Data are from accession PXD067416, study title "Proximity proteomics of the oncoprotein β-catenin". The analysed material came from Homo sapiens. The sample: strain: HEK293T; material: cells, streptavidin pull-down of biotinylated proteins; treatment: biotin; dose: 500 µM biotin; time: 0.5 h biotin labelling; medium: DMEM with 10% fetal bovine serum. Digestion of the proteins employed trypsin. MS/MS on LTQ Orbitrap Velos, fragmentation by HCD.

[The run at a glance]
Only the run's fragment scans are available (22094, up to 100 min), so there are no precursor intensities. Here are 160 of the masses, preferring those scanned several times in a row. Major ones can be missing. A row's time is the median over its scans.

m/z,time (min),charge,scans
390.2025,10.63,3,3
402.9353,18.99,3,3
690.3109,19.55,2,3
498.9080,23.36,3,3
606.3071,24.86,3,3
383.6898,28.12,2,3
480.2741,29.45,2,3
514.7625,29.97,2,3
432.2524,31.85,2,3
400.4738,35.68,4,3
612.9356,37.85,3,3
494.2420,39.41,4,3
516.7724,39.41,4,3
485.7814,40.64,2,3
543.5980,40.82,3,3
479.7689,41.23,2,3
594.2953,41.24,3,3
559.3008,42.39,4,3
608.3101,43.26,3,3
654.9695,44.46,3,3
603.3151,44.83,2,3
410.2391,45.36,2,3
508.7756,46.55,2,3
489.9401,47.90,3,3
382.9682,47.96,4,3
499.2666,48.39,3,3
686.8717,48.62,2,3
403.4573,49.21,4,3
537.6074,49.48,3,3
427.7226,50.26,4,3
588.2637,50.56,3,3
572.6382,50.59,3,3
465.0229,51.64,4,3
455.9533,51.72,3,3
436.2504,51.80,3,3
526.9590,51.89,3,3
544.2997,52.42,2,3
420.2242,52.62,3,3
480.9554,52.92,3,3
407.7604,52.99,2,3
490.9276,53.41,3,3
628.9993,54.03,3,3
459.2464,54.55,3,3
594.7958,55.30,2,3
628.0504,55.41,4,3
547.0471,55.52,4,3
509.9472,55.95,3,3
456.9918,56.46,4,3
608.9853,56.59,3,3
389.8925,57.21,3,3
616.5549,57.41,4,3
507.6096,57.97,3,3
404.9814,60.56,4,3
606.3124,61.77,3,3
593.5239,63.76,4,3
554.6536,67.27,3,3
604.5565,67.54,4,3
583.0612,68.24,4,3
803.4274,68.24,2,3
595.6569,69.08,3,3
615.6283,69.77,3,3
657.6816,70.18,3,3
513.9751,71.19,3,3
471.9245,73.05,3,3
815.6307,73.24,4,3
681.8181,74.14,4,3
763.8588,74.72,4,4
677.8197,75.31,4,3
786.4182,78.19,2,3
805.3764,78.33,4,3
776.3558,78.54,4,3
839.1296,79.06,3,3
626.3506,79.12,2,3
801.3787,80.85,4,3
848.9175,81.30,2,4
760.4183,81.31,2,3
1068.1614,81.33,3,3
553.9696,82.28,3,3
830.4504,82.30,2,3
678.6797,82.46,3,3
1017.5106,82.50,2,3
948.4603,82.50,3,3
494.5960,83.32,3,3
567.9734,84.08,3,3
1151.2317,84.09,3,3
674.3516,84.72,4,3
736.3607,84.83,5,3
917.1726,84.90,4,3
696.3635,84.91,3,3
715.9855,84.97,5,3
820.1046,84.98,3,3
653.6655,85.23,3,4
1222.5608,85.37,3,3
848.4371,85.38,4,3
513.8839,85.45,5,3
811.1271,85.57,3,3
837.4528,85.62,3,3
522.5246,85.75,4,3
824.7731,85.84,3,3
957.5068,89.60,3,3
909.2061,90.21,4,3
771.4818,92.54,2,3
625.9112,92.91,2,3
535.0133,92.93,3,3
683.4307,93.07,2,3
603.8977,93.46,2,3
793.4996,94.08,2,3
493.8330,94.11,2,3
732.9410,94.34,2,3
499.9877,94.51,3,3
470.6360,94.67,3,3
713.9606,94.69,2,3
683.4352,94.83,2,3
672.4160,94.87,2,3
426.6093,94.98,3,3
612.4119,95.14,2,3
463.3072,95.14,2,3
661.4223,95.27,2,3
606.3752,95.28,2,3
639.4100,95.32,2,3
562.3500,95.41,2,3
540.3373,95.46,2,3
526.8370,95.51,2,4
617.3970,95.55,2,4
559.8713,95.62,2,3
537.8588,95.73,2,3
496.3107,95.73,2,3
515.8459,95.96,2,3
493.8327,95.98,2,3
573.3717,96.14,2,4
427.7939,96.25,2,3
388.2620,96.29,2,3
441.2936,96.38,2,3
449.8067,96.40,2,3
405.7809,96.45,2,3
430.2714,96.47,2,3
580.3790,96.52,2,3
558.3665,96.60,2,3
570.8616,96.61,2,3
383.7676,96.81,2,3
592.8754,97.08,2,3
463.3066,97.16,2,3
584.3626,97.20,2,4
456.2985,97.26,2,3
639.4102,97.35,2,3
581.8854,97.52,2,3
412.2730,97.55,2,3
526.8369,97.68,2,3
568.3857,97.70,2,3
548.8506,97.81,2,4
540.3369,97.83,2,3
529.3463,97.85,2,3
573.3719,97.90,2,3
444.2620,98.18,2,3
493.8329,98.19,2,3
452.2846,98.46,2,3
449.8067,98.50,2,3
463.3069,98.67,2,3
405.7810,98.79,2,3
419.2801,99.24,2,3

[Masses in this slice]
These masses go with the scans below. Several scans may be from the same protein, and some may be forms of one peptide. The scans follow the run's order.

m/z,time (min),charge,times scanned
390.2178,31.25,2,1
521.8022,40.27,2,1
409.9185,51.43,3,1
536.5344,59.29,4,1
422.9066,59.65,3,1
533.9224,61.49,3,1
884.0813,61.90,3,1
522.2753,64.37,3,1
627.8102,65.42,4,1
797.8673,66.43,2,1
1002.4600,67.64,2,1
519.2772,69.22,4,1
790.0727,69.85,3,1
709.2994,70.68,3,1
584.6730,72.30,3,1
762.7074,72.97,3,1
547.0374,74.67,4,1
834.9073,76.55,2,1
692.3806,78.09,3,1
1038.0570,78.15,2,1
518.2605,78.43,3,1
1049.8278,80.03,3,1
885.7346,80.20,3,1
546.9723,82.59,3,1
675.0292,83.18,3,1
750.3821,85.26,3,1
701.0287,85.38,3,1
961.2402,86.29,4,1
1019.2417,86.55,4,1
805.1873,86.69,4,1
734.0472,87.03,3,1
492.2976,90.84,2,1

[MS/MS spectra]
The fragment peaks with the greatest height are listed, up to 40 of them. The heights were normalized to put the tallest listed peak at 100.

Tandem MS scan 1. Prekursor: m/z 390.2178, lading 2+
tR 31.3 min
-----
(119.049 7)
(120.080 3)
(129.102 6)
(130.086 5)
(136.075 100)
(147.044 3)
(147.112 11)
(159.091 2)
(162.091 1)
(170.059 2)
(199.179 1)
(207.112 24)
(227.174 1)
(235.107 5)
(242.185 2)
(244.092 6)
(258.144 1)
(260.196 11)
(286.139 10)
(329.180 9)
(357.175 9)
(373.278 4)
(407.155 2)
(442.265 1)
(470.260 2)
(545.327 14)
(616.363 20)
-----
Match: YAGDIIK (99%)
Peaks accounted for:
129.102 y1-18
130.086 y1-17
136.075 imm Y
147.112 y1
199.179 int(II-28)
207.112 a2
227.174 int(II)
235.107 b2
242.185 y2-18
244.092 int(AGD)
260.196 y2
286.139 int(GDI)
357.175 int(AGDI)
373.278 y3
407.155 b4
545.327 y5
616.363 y6

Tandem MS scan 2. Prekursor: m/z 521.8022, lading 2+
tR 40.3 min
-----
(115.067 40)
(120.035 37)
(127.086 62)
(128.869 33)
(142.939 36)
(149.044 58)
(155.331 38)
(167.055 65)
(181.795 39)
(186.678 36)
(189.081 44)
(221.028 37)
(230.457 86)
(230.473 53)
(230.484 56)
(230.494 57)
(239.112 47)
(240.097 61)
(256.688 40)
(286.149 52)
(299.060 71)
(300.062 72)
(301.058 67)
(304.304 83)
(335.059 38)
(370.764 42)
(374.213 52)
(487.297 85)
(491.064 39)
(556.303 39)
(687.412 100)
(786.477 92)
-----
Match: QQVSLLAQR (99%)
Peaks accounted for:
239.112 b2-18
240.097 b2-17
286.149 y2-17
374.213 y3
487.297 y4
556.303 b5
687.412 y6
786.477 y7

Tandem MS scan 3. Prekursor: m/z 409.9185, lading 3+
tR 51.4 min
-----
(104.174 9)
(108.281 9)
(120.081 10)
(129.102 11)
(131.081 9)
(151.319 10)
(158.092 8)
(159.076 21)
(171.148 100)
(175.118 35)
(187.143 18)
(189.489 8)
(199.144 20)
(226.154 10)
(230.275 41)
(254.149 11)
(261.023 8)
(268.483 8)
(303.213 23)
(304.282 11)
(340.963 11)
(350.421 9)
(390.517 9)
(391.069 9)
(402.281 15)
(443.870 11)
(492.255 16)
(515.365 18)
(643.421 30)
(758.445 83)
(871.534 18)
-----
Match: VVGTIDQLVKR (99%)
Peaks accounted for:
131.081 int(GT-28)
158.092 y1-17
159.076 int(GT)
171.148 a2
175.118 y1
199.144 b2
303.213 y2
402.281 y3
515.365 y4
643.421 y5
758.445 y6
871.534 y7

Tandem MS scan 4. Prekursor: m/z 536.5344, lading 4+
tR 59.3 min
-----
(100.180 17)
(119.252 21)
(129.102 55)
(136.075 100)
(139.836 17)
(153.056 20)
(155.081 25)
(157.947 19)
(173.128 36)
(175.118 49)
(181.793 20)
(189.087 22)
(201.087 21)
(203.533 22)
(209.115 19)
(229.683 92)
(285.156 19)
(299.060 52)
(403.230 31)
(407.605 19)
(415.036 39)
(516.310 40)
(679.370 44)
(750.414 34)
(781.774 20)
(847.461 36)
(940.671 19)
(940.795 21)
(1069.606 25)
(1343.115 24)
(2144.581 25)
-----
Match: QKNDEKTPQGAVPAYLLDR (90%)
Peaks accounted for:
136.075 imm Y
175.118 y1
403.230 y3
516.310 y4
679.370 y5
750.414 y6
847.461 y7

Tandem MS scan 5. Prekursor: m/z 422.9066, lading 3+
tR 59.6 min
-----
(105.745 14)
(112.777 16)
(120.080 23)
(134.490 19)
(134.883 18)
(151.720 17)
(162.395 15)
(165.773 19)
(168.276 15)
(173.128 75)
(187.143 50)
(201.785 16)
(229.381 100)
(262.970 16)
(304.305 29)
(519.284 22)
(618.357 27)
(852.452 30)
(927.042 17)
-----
Match: SLTLSFVSERK (90%)
Peaks accounted for:
120.080 imm F
173.128 a2
519.284 y4
618.357 y5
852.452 y7

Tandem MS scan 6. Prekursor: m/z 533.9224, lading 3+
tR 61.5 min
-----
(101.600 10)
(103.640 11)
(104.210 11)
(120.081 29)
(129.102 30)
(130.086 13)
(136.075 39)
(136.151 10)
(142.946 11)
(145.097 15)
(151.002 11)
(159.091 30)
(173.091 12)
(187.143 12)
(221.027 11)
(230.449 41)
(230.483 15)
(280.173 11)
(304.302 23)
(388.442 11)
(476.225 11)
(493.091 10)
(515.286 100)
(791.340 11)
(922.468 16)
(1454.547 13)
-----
Match: ATGDWFYDQKVNR (60%)
Peaks accounted for:
120.081 imm F
136.075 imm Y
145.097 a2
159.091 imm W
173.091 b2
922.468 y7

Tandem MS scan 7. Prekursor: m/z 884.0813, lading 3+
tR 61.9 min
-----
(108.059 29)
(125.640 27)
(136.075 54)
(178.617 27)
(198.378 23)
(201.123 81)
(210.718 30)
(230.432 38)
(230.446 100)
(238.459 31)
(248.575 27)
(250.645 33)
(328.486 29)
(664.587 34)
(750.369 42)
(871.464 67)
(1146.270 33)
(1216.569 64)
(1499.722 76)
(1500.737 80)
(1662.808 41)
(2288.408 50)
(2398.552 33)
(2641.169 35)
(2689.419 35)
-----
Match: EVSSADNVSVYPSVSEEPVENKER (60%)
Peaks accounted for:
136.075 imm Y
201.123 a2
750.369 y13^2+
871.464 y7
1216.569 y10
1499.722 y13
1500.737 y13 M+1
1662.808 y14

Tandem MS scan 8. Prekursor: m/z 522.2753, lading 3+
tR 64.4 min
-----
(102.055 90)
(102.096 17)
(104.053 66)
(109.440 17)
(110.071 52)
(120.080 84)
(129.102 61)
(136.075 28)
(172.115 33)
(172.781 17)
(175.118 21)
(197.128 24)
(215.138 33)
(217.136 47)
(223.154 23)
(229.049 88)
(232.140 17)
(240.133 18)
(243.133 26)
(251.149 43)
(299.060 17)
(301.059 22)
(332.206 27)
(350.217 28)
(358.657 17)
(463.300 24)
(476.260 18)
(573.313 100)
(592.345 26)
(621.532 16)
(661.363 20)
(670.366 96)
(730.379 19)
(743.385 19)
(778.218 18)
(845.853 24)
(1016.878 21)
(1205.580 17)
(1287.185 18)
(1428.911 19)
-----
Match: HLVLESSEPPFGPR (99%)
Peaks accounted for:
102.055 imm E
110.071 imm H
120.080 imm F
175.118 y1
215.138 int(LE-28)
223.154 a2
243.133 int(LE)
251.149 b2
332.206 b3-18
350.217 b3
463.300 b4
476.260 y4
573.313 y5
592.345 b5
661.363 b6-18
670.366 y6

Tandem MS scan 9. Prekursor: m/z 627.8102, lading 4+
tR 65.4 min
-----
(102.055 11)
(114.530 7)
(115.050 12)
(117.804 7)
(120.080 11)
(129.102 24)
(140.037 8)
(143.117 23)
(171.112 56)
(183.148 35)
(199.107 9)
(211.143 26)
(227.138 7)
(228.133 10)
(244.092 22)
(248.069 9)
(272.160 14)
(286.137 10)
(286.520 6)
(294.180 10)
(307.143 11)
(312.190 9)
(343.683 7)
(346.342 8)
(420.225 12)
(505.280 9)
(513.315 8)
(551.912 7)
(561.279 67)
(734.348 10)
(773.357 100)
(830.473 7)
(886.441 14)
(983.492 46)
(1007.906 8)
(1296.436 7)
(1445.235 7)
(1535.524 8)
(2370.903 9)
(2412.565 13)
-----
Match: LGGEVSC[Carbamidomethyl]LVAGTKC[Carbamidomethyl]DKVAQDLC[Carbamidomethyl]K (90%)
Peaks accounted for:
102.055 imm E
129.102 y1-18
143.117 a2
171.112 b2
228.133 b3
244.092 int(GGE)
286.137 int(GEV)
307.143 y2
420.225 y3
734.348 y6
Probable co-eluting peptide: VATPLPDPMASR [z=2] - b3 272.160, y5 561.279, y7 773.357, y8 886.441, y9 983.492

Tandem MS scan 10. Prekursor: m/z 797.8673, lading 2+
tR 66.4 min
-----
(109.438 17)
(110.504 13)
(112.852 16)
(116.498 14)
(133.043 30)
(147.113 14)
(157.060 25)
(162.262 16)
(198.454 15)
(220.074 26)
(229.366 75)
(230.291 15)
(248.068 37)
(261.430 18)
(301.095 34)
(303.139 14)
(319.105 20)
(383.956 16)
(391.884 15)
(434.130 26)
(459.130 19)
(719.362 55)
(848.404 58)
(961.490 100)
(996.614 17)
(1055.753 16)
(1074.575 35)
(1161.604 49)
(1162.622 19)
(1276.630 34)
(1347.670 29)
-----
Match: C[Carbamidomethyl]SADSLLETNEISR (99%)
Peaks accounted for:
133.043 a1
220.074 a2
248.068 b2
301.095 b3-18
319.105 b3
434.130 b4
719.362 y6
848.404 y7
961.490 y8
1074.575 y9
1161.604 y10
1276.630 y11
1347.670 y12

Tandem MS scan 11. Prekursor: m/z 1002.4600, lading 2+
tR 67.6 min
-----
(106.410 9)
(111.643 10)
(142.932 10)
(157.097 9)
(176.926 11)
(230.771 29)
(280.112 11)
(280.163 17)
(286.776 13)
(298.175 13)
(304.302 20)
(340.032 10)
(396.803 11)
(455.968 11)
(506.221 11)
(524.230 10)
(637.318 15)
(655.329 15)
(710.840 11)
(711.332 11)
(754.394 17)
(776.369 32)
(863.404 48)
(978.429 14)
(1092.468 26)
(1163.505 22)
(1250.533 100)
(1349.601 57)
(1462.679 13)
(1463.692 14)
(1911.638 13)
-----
Match: ELDPSLVSANDSPSGMQTR (90%)
Peaks accounted for:
280.163 int(PSL-18)
298.175 int(PSL)
524.230 b5-18
637.318 b6-18
655.329 b6
754.394 b7
776.369 y7
863.404 y8
978.429 y9
1092.468 y10
1163.505 y11
1250.533 y12
1349.601 y13
1462.679 y14
1463.692 y14 M+1

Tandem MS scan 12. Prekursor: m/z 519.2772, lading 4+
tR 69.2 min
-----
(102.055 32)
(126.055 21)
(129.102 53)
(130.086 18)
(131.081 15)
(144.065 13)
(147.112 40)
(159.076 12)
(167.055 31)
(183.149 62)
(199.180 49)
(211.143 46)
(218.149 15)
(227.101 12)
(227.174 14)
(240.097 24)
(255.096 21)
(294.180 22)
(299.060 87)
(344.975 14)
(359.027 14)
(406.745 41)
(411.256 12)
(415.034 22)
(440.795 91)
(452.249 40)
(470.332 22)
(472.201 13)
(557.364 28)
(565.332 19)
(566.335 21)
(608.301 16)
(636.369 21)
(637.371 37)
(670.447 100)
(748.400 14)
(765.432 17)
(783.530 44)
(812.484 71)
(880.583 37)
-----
Match: EAEKPAVPETAGIKFPDFK (60%)
Peaks accounted for:
102.055 a1
129.102 y1-18
130.086 y1-17
147.112 y1
294.180 y2
608.301 b6-18

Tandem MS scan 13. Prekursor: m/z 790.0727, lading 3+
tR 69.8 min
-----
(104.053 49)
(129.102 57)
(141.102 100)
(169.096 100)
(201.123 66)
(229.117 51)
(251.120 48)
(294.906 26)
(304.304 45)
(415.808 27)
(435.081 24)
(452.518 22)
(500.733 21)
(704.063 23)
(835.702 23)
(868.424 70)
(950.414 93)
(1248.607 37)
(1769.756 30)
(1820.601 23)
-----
Match: VEPAPAANSLGLGLKPGQSMMGSR (60%)
Peaks accounted for:
104.053 imm M
201.123 a2
229.117 b2
950.414 y9
1248.607 y12

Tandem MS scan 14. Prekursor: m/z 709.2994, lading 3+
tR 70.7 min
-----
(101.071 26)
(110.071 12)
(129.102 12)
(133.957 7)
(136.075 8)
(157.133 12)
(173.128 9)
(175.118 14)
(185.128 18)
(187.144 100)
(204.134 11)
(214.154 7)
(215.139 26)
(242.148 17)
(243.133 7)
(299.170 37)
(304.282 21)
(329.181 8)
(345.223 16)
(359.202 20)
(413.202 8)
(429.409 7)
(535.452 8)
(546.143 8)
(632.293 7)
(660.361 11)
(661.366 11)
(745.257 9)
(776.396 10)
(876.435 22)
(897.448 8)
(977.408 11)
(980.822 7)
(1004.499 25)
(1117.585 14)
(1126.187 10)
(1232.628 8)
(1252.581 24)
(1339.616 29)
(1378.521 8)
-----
Match: C[Carbamidomethyl]VEC[Carbamidomethyl]IVC[Carbamidomethyl]EVC[Carbamidomethyl]GQASDPSR (60%)
Peaks accounted for:
101.071 imm Q
175.118 y1
359.202 y3
632.293 y6
977.408 y9

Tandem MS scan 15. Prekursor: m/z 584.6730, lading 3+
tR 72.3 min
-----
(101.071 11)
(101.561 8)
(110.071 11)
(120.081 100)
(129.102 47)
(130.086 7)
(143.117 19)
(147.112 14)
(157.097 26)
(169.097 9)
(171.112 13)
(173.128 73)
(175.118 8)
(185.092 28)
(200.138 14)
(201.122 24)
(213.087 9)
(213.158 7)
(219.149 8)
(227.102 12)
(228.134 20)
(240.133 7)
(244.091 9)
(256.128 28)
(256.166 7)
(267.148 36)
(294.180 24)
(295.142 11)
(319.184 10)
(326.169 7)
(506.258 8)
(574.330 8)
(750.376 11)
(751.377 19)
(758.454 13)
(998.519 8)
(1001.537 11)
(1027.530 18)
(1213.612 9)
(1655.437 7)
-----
Match: SPAIAAVGPIKQLPDFK (90%)
Peaks accounted for:
101.071 imm Q
120.081 imm F
129.102 y1-18
130.086 y1-17
147.112 y1
157.097 a2
185.092 b2
228.134 a3
256.128 b3
256.166 int(AIA)
294.180 y2
326.169 int(LPD)
506.258 y4

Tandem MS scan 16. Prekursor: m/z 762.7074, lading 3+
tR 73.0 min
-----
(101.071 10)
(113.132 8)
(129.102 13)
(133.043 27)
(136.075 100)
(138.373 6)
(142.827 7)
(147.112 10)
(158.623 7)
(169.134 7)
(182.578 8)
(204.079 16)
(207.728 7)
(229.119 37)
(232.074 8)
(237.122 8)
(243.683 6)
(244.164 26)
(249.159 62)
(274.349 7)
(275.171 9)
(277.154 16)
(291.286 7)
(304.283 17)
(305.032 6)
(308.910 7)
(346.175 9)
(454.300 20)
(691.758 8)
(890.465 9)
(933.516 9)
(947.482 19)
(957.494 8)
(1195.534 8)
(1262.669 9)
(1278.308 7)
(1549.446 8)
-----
Match: YLC[Carbamidomethyl]ASSVGGETLDKAVC[Carbamidomethyl]SLQK (90%)
Peaks accounted for:
101.071 imm Q
129.102 y1-18
133.043 imm C(cam)
136.075 imm Y
147.112 y1
249.159 a2
275.171 y2
277.154 b2
933.516 y8
1262.669 y11

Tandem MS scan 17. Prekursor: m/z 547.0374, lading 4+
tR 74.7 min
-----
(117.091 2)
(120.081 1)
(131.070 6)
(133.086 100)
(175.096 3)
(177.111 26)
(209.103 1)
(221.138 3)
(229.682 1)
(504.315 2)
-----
Match: AHAAEVSFRDPNC[Carbamidomethyl]LLPFIK (60%)
Peaks accounted for:
120.081 imm F
209.103 b2
504.315 y4

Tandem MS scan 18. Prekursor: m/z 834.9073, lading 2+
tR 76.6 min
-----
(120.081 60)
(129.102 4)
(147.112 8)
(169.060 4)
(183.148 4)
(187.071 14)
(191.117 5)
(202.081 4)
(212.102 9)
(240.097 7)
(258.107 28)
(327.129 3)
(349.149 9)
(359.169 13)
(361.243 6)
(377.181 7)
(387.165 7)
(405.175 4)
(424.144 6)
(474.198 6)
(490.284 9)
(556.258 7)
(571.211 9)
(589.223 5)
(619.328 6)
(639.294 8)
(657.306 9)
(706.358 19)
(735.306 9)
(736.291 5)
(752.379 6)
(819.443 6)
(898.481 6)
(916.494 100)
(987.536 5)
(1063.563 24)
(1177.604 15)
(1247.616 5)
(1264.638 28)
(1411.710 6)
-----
Match: EGAFSNFPISEETIK (99%)
Peaks accounted for:
120.081 imm F
129.102 y1-18
147.112 y1
169.060 b2-18
187.071 b2
202.081 int(SN)
240.097 b3-18
258.107 b3
349.149 int(FSN)
359.169 int(NFP)
361.243 y3
377.181 a4
387.165 b4-18
405.175 b4
474.198 b5-18
490.284 y4
556.258 int(PISEE)
589.223 b6-17
619.328 y5
657.306 int(PISEET)
706.358 y6
735.306 b7-18
736.291 b7-17
819.443 y7
898.481 y8-18
916.494 y8
1063.563 y9
1177.604 y10
1247.616 y11-17
1264.638 y11
1411.710 y12

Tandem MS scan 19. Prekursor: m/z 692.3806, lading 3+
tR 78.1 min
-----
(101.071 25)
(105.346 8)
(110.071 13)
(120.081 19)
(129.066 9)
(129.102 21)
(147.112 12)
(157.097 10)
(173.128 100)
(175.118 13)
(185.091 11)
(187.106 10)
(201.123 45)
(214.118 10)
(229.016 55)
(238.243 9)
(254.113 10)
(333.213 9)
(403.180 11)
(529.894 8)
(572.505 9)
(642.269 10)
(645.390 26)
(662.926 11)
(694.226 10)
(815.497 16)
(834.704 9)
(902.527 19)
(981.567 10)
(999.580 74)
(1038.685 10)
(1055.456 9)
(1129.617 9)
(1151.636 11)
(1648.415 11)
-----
Match: SLSDTLVSTTAPSGIVNVSVK (90%)
Peaks accounted for:
129.102 y1-18
147.112 y1
157.097 int(PS-28)
173.128 a2
185.091 int(PS)
187.106 int(VS)
201.123 b2
214.118 int(VN)
333.213 y3
403.180 b4
645.390 y6
815.497 y8
902.527 y9
981.567 y10-18
999.580 y10

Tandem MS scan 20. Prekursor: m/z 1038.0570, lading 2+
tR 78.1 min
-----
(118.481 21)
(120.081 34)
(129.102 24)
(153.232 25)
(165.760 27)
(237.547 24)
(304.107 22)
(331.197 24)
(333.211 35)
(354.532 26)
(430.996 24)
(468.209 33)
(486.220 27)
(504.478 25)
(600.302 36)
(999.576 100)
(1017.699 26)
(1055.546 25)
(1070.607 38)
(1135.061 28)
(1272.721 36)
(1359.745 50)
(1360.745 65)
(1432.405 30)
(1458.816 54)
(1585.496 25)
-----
Match: SLSDTLVSTTAPSGIVNVSVK (90%)
Peaks accounted for:
129.102 y1-18
333.211 y3
486.220 b5-18
999.576 y10
1070.607 y11
1272.721 y13
1359.745 y14
1360.745 y14 M+1
1458.816 y15

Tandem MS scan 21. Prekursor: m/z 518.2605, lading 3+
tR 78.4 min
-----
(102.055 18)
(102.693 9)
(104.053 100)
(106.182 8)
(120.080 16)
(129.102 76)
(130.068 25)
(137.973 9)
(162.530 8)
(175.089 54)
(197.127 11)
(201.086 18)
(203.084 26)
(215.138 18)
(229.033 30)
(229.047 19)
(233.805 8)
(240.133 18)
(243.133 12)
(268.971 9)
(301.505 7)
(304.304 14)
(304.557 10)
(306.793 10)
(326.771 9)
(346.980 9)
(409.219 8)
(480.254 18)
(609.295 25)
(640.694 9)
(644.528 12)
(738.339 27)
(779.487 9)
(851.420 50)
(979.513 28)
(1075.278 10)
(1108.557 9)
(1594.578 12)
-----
Match: MAELEKLEEAFSR (99%)
Peaks accounted for:
102.055 imm E
104.053 imm M
120.080 imm F
175.089 a2
201.086 int(AE)
203.084 b2
215.138 int(EL-28)
243.133 int(EL)
409.219 y3
480.254 y4
609.295 y5
738.339 y6
851.420 y7
979.513 y8
1108.557 y9

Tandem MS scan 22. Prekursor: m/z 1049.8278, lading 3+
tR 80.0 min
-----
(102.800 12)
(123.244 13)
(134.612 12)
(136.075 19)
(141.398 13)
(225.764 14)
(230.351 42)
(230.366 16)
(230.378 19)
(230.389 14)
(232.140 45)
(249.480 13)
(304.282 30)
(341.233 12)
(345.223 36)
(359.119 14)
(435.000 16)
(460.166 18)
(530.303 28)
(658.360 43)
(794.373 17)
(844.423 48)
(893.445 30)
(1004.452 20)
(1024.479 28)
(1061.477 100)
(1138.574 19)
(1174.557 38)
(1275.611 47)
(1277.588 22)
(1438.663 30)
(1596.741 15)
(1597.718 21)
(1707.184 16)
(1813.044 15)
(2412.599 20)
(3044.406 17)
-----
Match: VASGNDHLVMLTADGDLYTLGC[Carbamidomethyl]GEQGQLGR (90%)
Peaks accounted for:
136.075 imm Y
232.140 y2
345.223 y3
359.119 int(ADGD)
530.303 y5
658.360 y6
794.373 b8
844.423 y8
893.445 b9
1004.452 y9
1024.479 b10
1061.477 y10
1174.557 y11
1275.611 y12
1438.663 y13
1596.741 b16

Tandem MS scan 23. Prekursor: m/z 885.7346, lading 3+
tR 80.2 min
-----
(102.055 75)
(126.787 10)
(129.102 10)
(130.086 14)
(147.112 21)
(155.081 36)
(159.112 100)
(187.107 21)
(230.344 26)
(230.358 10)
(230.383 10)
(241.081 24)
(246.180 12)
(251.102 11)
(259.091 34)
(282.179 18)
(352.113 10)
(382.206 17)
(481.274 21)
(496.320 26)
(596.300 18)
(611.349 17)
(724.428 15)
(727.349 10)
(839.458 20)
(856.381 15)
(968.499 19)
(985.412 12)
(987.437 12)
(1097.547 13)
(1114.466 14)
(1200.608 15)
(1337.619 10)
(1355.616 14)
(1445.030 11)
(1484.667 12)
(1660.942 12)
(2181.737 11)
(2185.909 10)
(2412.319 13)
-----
Match: SVPGLNVDMEEEEEEEDIDHLVK (99%)
Peaks accounted for:
102.055 imm E
129.102 y1-18
130.086 y1-17
147.112 y1
155.081 int(PG)
159.112 a2
187.107 b2
241.081 int(EE-18)
246.180 y2
259.091 int(EE)
382.206 int(PGLN)
481.274 int(PGLNV)
496.320 y4
596.300 int(PGLNVD)
611.349 y5
724.428 y6
839.458 y7
968.499 y8
1097.547 y9
1337.619 y11-18
1355.616 y11
1484.667 y12

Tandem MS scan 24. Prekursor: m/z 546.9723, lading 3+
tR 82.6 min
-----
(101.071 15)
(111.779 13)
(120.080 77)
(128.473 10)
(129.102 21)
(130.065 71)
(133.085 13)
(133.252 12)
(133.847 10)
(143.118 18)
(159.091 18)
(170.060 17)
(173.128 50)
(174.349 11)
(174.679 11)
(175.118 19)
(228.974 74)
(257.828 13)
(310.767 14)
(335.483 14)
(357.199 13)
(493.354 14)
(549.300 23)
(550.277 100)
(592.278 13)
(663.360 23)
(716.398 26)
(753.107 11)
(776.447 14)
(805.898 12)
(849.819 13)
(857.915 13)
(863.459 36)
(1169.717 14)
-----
Match: TGSGKTIAFLLPMFR (90%)
Peaks accounted for:
120.080 imm F
175.118 y1
550.277 y4
663.360 y5
716.398 b8
776.447 y6
863.459 b9

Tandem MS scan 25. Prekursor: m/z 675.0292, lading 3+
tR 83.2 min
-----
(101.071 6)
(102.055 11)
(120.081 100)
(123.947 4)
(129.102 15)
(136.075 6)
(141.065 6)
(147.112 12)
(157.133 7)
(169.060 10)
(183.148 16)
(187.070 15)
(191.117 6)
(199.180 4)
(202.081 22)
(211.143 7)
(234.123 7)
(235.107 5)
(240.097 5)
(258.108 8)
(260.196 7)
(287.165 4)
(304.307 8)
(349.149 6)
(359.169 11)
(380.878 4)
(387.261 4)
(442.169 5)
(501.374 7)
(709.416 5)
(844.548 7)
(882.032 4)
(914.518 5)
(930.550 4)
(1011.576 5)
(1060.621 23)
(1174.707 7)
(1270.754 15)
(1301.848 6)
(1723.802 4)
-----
Compared with scan 18, the neutral mass is about 354.27 Da heavier. The peaks in common include that scan's b2, b3 and y1. Shifted by that mass: that scan's y4 to 844.548 (y7 here), y6 to 1060.621 (y9 here), y8 to 1270.754 (y11 here).
Match: EGAFSNFPISEETIKLLK (99%)
Peaks accounted for:
102.055 a1
120.081 imm F
129.102 y1-18
147.112 y1
169.060 b2-18
183.148 int(PI-28)
187.070 b2
202.081 int(SN)
211.143 int(PI)
235.107 int(FS)
240.097 b3-18
258.108 b3
260.196 y2
349.149 int(FSN)
359.169 int(NFP)
501.374 y4
709.416 y12^2+
844.548 y7
1060.621 y9
1270.754 y11

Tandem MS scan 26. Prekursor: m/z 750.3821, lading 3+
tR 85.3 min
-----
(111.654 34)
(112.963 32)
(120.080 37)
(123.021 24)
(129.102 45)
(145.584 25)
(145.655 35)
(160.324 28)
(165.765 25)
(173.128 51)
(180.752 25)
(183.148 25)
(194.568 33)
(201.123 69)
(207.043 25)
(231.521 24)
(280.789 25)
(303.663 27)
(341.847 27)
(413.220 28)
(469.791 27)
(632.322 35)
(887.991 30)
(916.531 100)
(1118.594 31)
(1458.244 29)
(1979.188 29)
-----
Match: TVKDSTPSSLDSDPLMAMLLK (60%)
Peaks accounted for:
129.102 y1-18
173.128 a2
201.123 b2
413.220 int(PLMA)
632.322 b6
916.531 y8
1118.594 y10

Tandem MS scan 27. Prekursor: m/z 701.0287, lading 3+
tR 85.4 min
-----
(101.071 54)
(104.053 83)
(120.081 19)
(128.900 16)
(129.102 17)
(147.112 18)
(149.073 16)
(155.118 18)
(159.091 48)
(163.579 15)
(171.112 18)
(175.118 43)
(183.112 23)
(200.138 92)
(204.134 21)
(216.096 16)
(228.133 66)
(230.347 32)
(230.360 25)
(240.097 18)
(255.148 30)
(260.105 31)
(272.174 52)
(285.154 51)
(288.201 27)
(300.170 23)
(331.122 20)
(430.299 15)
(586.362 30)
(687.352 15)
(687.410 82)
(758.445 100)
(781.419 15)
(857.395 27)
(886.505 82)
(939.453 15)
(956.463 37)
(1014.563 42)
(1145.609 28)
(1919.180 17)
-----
Match: NLGIESQDVMQQATNAILR (99%)
Peaks accounted for:
101.071 imm Q
104.053 imm M
171.112 int(LG)
175.118 y1
200.138 a2
216.096 int(SQ)
228.133 b2
260.105 int(MQ)
285.154 b3
288.201 y2
331.122 int(SQD)
586.362 y5
687.410 y6
758.445 y7
857.395 b8
886.505 y8
956.463 b9
1014.563 y9
1145.609 y10

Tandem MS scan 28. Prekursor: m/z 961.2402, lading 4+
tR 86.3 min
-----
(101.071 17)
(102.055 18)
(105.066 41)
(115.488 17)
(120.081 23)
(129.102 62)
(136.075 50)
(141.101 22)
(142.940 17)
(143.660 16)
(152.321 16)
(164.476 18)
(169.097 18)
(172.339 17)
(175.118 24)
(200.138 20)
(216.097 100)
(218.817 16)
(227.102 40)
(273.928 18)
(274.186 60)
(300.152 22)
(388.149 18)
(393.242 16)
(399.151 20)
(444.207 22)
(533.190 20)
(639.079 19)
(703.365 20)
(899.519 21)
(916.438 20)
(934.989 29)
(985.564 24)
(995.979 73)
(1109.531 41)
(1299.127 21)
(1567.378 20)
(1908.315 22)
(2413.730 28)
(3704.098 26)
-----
Match: SQLDILSLLKQESPAPEPPTQHSYTYNVSNLDVR via the M+2 peak (55%)
Peaks accounted for:
101.071 imm Q
102.055 imm E
136.075 imm Y
175.118 y1
216.097 b2
274.186 y2
444.207 b4
703.365 y6
995.979 y17^2+

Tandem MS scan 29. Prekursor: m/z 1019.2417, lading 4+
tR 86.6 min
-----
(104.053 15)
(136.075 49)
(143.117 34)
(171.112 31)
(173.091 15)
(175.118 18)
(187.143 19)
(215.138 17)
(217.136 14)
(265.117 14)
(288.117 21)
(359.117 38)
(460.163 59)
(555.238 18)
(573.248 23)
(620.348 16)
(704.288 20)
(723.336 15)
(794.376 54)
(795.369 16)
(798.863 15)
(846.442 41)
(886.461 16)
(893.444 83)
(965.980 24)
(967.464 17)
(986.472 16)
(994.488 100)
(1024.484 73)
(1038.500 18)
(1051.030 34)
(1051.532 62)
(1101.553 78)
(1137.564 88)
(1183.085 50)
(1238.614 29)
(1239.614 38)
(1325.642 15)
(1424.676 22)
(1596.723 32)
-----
Relative to scan 22, this peptide measures about 926.48 Da heavier. Shared peaks include that scan's b8, b9, b10 and b16.
Match: VASGNDHLVMLTADGDLYTLGC[Carbamidomethyl]GEQGQLGRVPELFANR (90%)
Peaks accounted for:
104.053 imm M
136.075 imm Y
143.117 a2
171.112 b2
173.091 int(TA)
175.118 y1
187.143 int(LT-28)
215.138 int(LT)
265.117 int(YT)
288.117 int(TAD)
359.117 int(ADGD)
620.348 y5
794.376 b8
798.863 b16^2+
846.442 y7
893.444 b9
965.980 y17^2+
994.488 y18^2+
1024.484 b10
1051.030 y19^2+
1051.532 y19^2+ M+1
1101.553 y20^2+
1137.564 b11
1183.085 y21^2+
1238.614 b12
1239.614 y22^2+
1325.642 y24^2+
1424.676 b14
1596.723 b16

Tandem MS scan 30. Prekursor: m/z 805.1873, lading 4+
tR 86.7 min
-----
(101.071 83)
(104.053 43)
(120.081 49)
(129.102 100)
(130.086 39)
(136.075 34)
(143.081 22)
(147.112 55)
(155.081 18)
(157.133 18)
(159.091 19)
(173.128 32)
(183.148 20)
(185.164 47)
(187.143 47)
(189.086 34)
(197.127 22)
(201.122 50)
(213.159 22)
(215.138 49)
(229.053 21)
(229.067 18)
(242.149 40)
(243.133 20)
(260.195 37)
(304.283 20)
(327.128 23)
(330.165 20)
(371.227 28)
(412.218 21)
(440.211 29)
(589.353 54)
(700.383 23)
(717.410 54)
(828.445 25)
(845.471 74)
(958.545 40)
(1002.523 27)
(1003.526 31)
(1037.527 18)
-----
Match: ISMQELEELRKQLGSVATGSTLQQSLELK via the M+1 peak (80%); ISMQ[Deamidated]ELEELRKQLGSVATGSTLQQSLELK (5%); ISMQELEELRKQ[Deamidated]LGSVATGSTLQQSLELK (5%)
The 1 Da shift has two readings: isotope or deamidation.
Peaks accounted for, taking the likeliest candidate:
101.071 imm Q
104.053 imm M
129.102 y1-18
130.086 y1-17
147.112 y1
173.128 a2
201.122 b2
260.195 y2
330.165 int(SLE)
371.227 y3-18
589.353 y5
700.383 y6-17
717.410 y6
828.445 b14^2+
845.471 y7
958.545 y8

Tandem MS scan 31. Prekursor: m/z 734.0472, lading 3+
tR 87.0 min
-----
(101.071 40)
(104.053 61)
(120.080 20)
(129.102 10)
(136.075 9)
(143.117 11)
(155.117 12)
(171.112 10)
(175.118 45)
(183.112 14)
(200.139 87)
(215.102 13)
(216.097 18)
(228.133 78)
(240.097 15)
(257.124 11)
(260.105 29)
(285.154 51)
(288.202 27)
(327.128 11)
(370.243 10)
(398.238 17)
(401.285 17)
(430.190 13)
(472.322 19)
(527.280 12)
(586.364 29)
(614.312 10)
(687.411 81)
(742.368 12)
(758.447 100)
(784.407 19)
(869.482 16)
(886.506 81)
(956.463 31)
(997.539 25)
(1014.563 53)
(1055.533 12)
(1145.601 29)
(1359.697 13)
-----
Match: TWPRRIWGSSQDEAELIR (60%)
Peaks accounted for:
101.071 imm Q
175.118 y1
288.202 y2
401.285 y3
614.312 b10^2+
956.463 y8-17

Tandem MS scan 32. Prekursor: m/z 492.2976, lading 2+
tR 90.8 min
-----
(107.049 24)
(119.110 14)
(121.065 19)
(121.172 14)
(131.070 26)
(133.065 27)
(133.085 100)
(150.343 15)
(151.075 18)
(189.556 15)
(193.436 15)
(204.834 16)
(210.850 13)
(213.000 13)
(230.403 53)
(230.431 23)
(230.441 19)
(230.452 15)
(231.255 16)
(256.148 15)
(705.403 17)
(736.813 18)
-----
Match: no reliable match

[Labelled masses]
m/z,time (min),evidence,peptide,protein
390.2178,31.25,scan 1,YAGDIIK,DDX46
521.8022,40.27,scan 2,QQVSLLAQR,KMT2D
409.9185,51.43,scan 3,VVGTIDQLVKR,SUGP2
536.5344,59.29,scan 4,QKNDEKTPQGAVPAYLLDR,NSA2
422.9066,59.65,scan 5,SLTLSFVSERK,LUZP1
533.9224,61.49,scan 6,ATGDWFYDQKVNR (uncertain),"SYTL4, if the peptide is right"
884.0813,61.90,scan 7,EVSSADNVSVYPSVSEEPVENKER (uncertain),"TASOR2, if the peptide is right"
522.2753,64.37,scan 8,HLVLESSEPPFGPR,TASOR2
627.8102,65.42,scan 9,LGGEVSC[Carbamidomethyl]LVAGTKC[Carbamidomethyl]DKVAQDLC[Carbamidomethyl]K,ETFA
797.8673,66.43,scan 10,C[Carbamidomethyl]SADSLLETNEISR,TASOR2
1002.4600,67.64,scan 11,ELDPSLVSANDSPSGMQTR,RIF1
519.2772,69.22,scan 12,EAEKPAVPETAGIKFPDFK (uncertain),"DMAP1, if the peptide is right"
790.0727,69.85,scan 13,VEPAPAANSLGLGLKPGQSMMGSR (uncertain),"KMT2D, if the peptide is right"
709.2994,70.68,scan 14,C[Carbamidomethyl]VEC[Carbamidomethyl]IVC[Carbamidomethyl]EVC[Carbamidomethyl]GQASDPSR (uncertain),"KMT2D, if the peptide is right"
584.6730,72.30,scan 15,SPAIAAVGPIKQLPDFK,PMPCB
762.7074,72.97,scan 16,YLC[Carbamidomethyl]ASSVGGETLDKAVC[Carbamidomethyl]SLQK,TASOR2
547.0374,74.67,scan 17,AHAAEVSFRDPNC[Carbamidomethyl]LLPFIK (uncertain),"TASOR2, if the peptide is right"
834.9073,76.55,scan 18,EGAFSNFPISEETIK,DDX21 (or a close relative)
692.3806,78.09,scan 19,SLSDTLVSTTAPSGIVNVSVK,TASOR2
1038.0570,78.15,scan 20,SLSDTLVSTTAPSGIVNVSVK,TASOR2
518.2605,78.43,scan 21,MAELEKLEEAFSR,LUZP1
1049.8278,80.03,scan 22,VASGNDHLVMLTADGDLYTLGC[Carbamidomethyl]GEQGQLGR,RCC1
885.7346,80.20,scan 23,SVPGLNVDMEEEEEEEDIDHLVK,SYTL4
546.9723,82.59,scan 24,TGSGKTIAFLLPMFR,DDX46
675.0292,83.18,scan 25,EGAFSNFPISEETIKLLK,DDX21 (or a close relative)
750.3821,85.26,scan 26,TVKDSTPSSLDSDPLMAMLLK (uncertain),"NAV1, if the peptide is right"
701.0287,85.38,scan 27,NLGIESQDVMQQATNAILR,DDX46
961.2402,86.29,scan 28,SQLDILSLLKQESPAPEPPTQHSYTYNVSNLDVR via the M+2 peak (uncertain),"KMT2D, if the peptide is right"
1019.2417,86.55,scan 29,VASGNDHLVMLTADGDLYTLGC[Carbamidomethyl]GEQGQLGRVPELFANR,RCC1
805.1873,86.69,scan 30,ISMQELEELRKQLGSVATGSTLQQSLELK via the M+1 peak (uncertain),TUBGCP2
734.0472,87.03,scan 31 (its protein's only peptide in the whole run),TWPRRIWGSSQDEAELIR (uncertain),"EPS8L1, if the peptide is right (rests on one peptide)"
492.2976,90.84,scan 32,unlabelled,-

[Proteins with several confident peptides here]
- Scans 1, 24 and 27: 3 peptides of Probable ATP-dependent RNA helicase DDX46 (DDX46, Q7L014). These scans cover residues 418-432, 730-736 and 864-882 of its 1031 residues.
- Scans 5 and 21: 2 peptides of Leucine zipper protein 1 (LUZP1, Q86V48). These scans cover residues 117-129 and 188-198 of its 1076 residues.
- Scans 8, 10, 16, 19 and 20: 4 peptides of Protein TASOR 2 (TASOR2, Q5VWN6). These scans cover residues 847-860, 1123-1143, 1566-1579 and 1586-1606 of its 2430 residues. Scans 7 and 17 may belong here too.
- Scans 18 and 25: 2 peptides of Nucleolar RNA helicase 2 (DDX21, Q9NR30). These scans cover residues 185-202 of its 783 residues. Each could also come from a close relative.
- Scans 22 and 29: 2 peptides of Regulator of chromosome condensation (RCC1, P18754). These scans cover residues 177-214 of its 421 residues.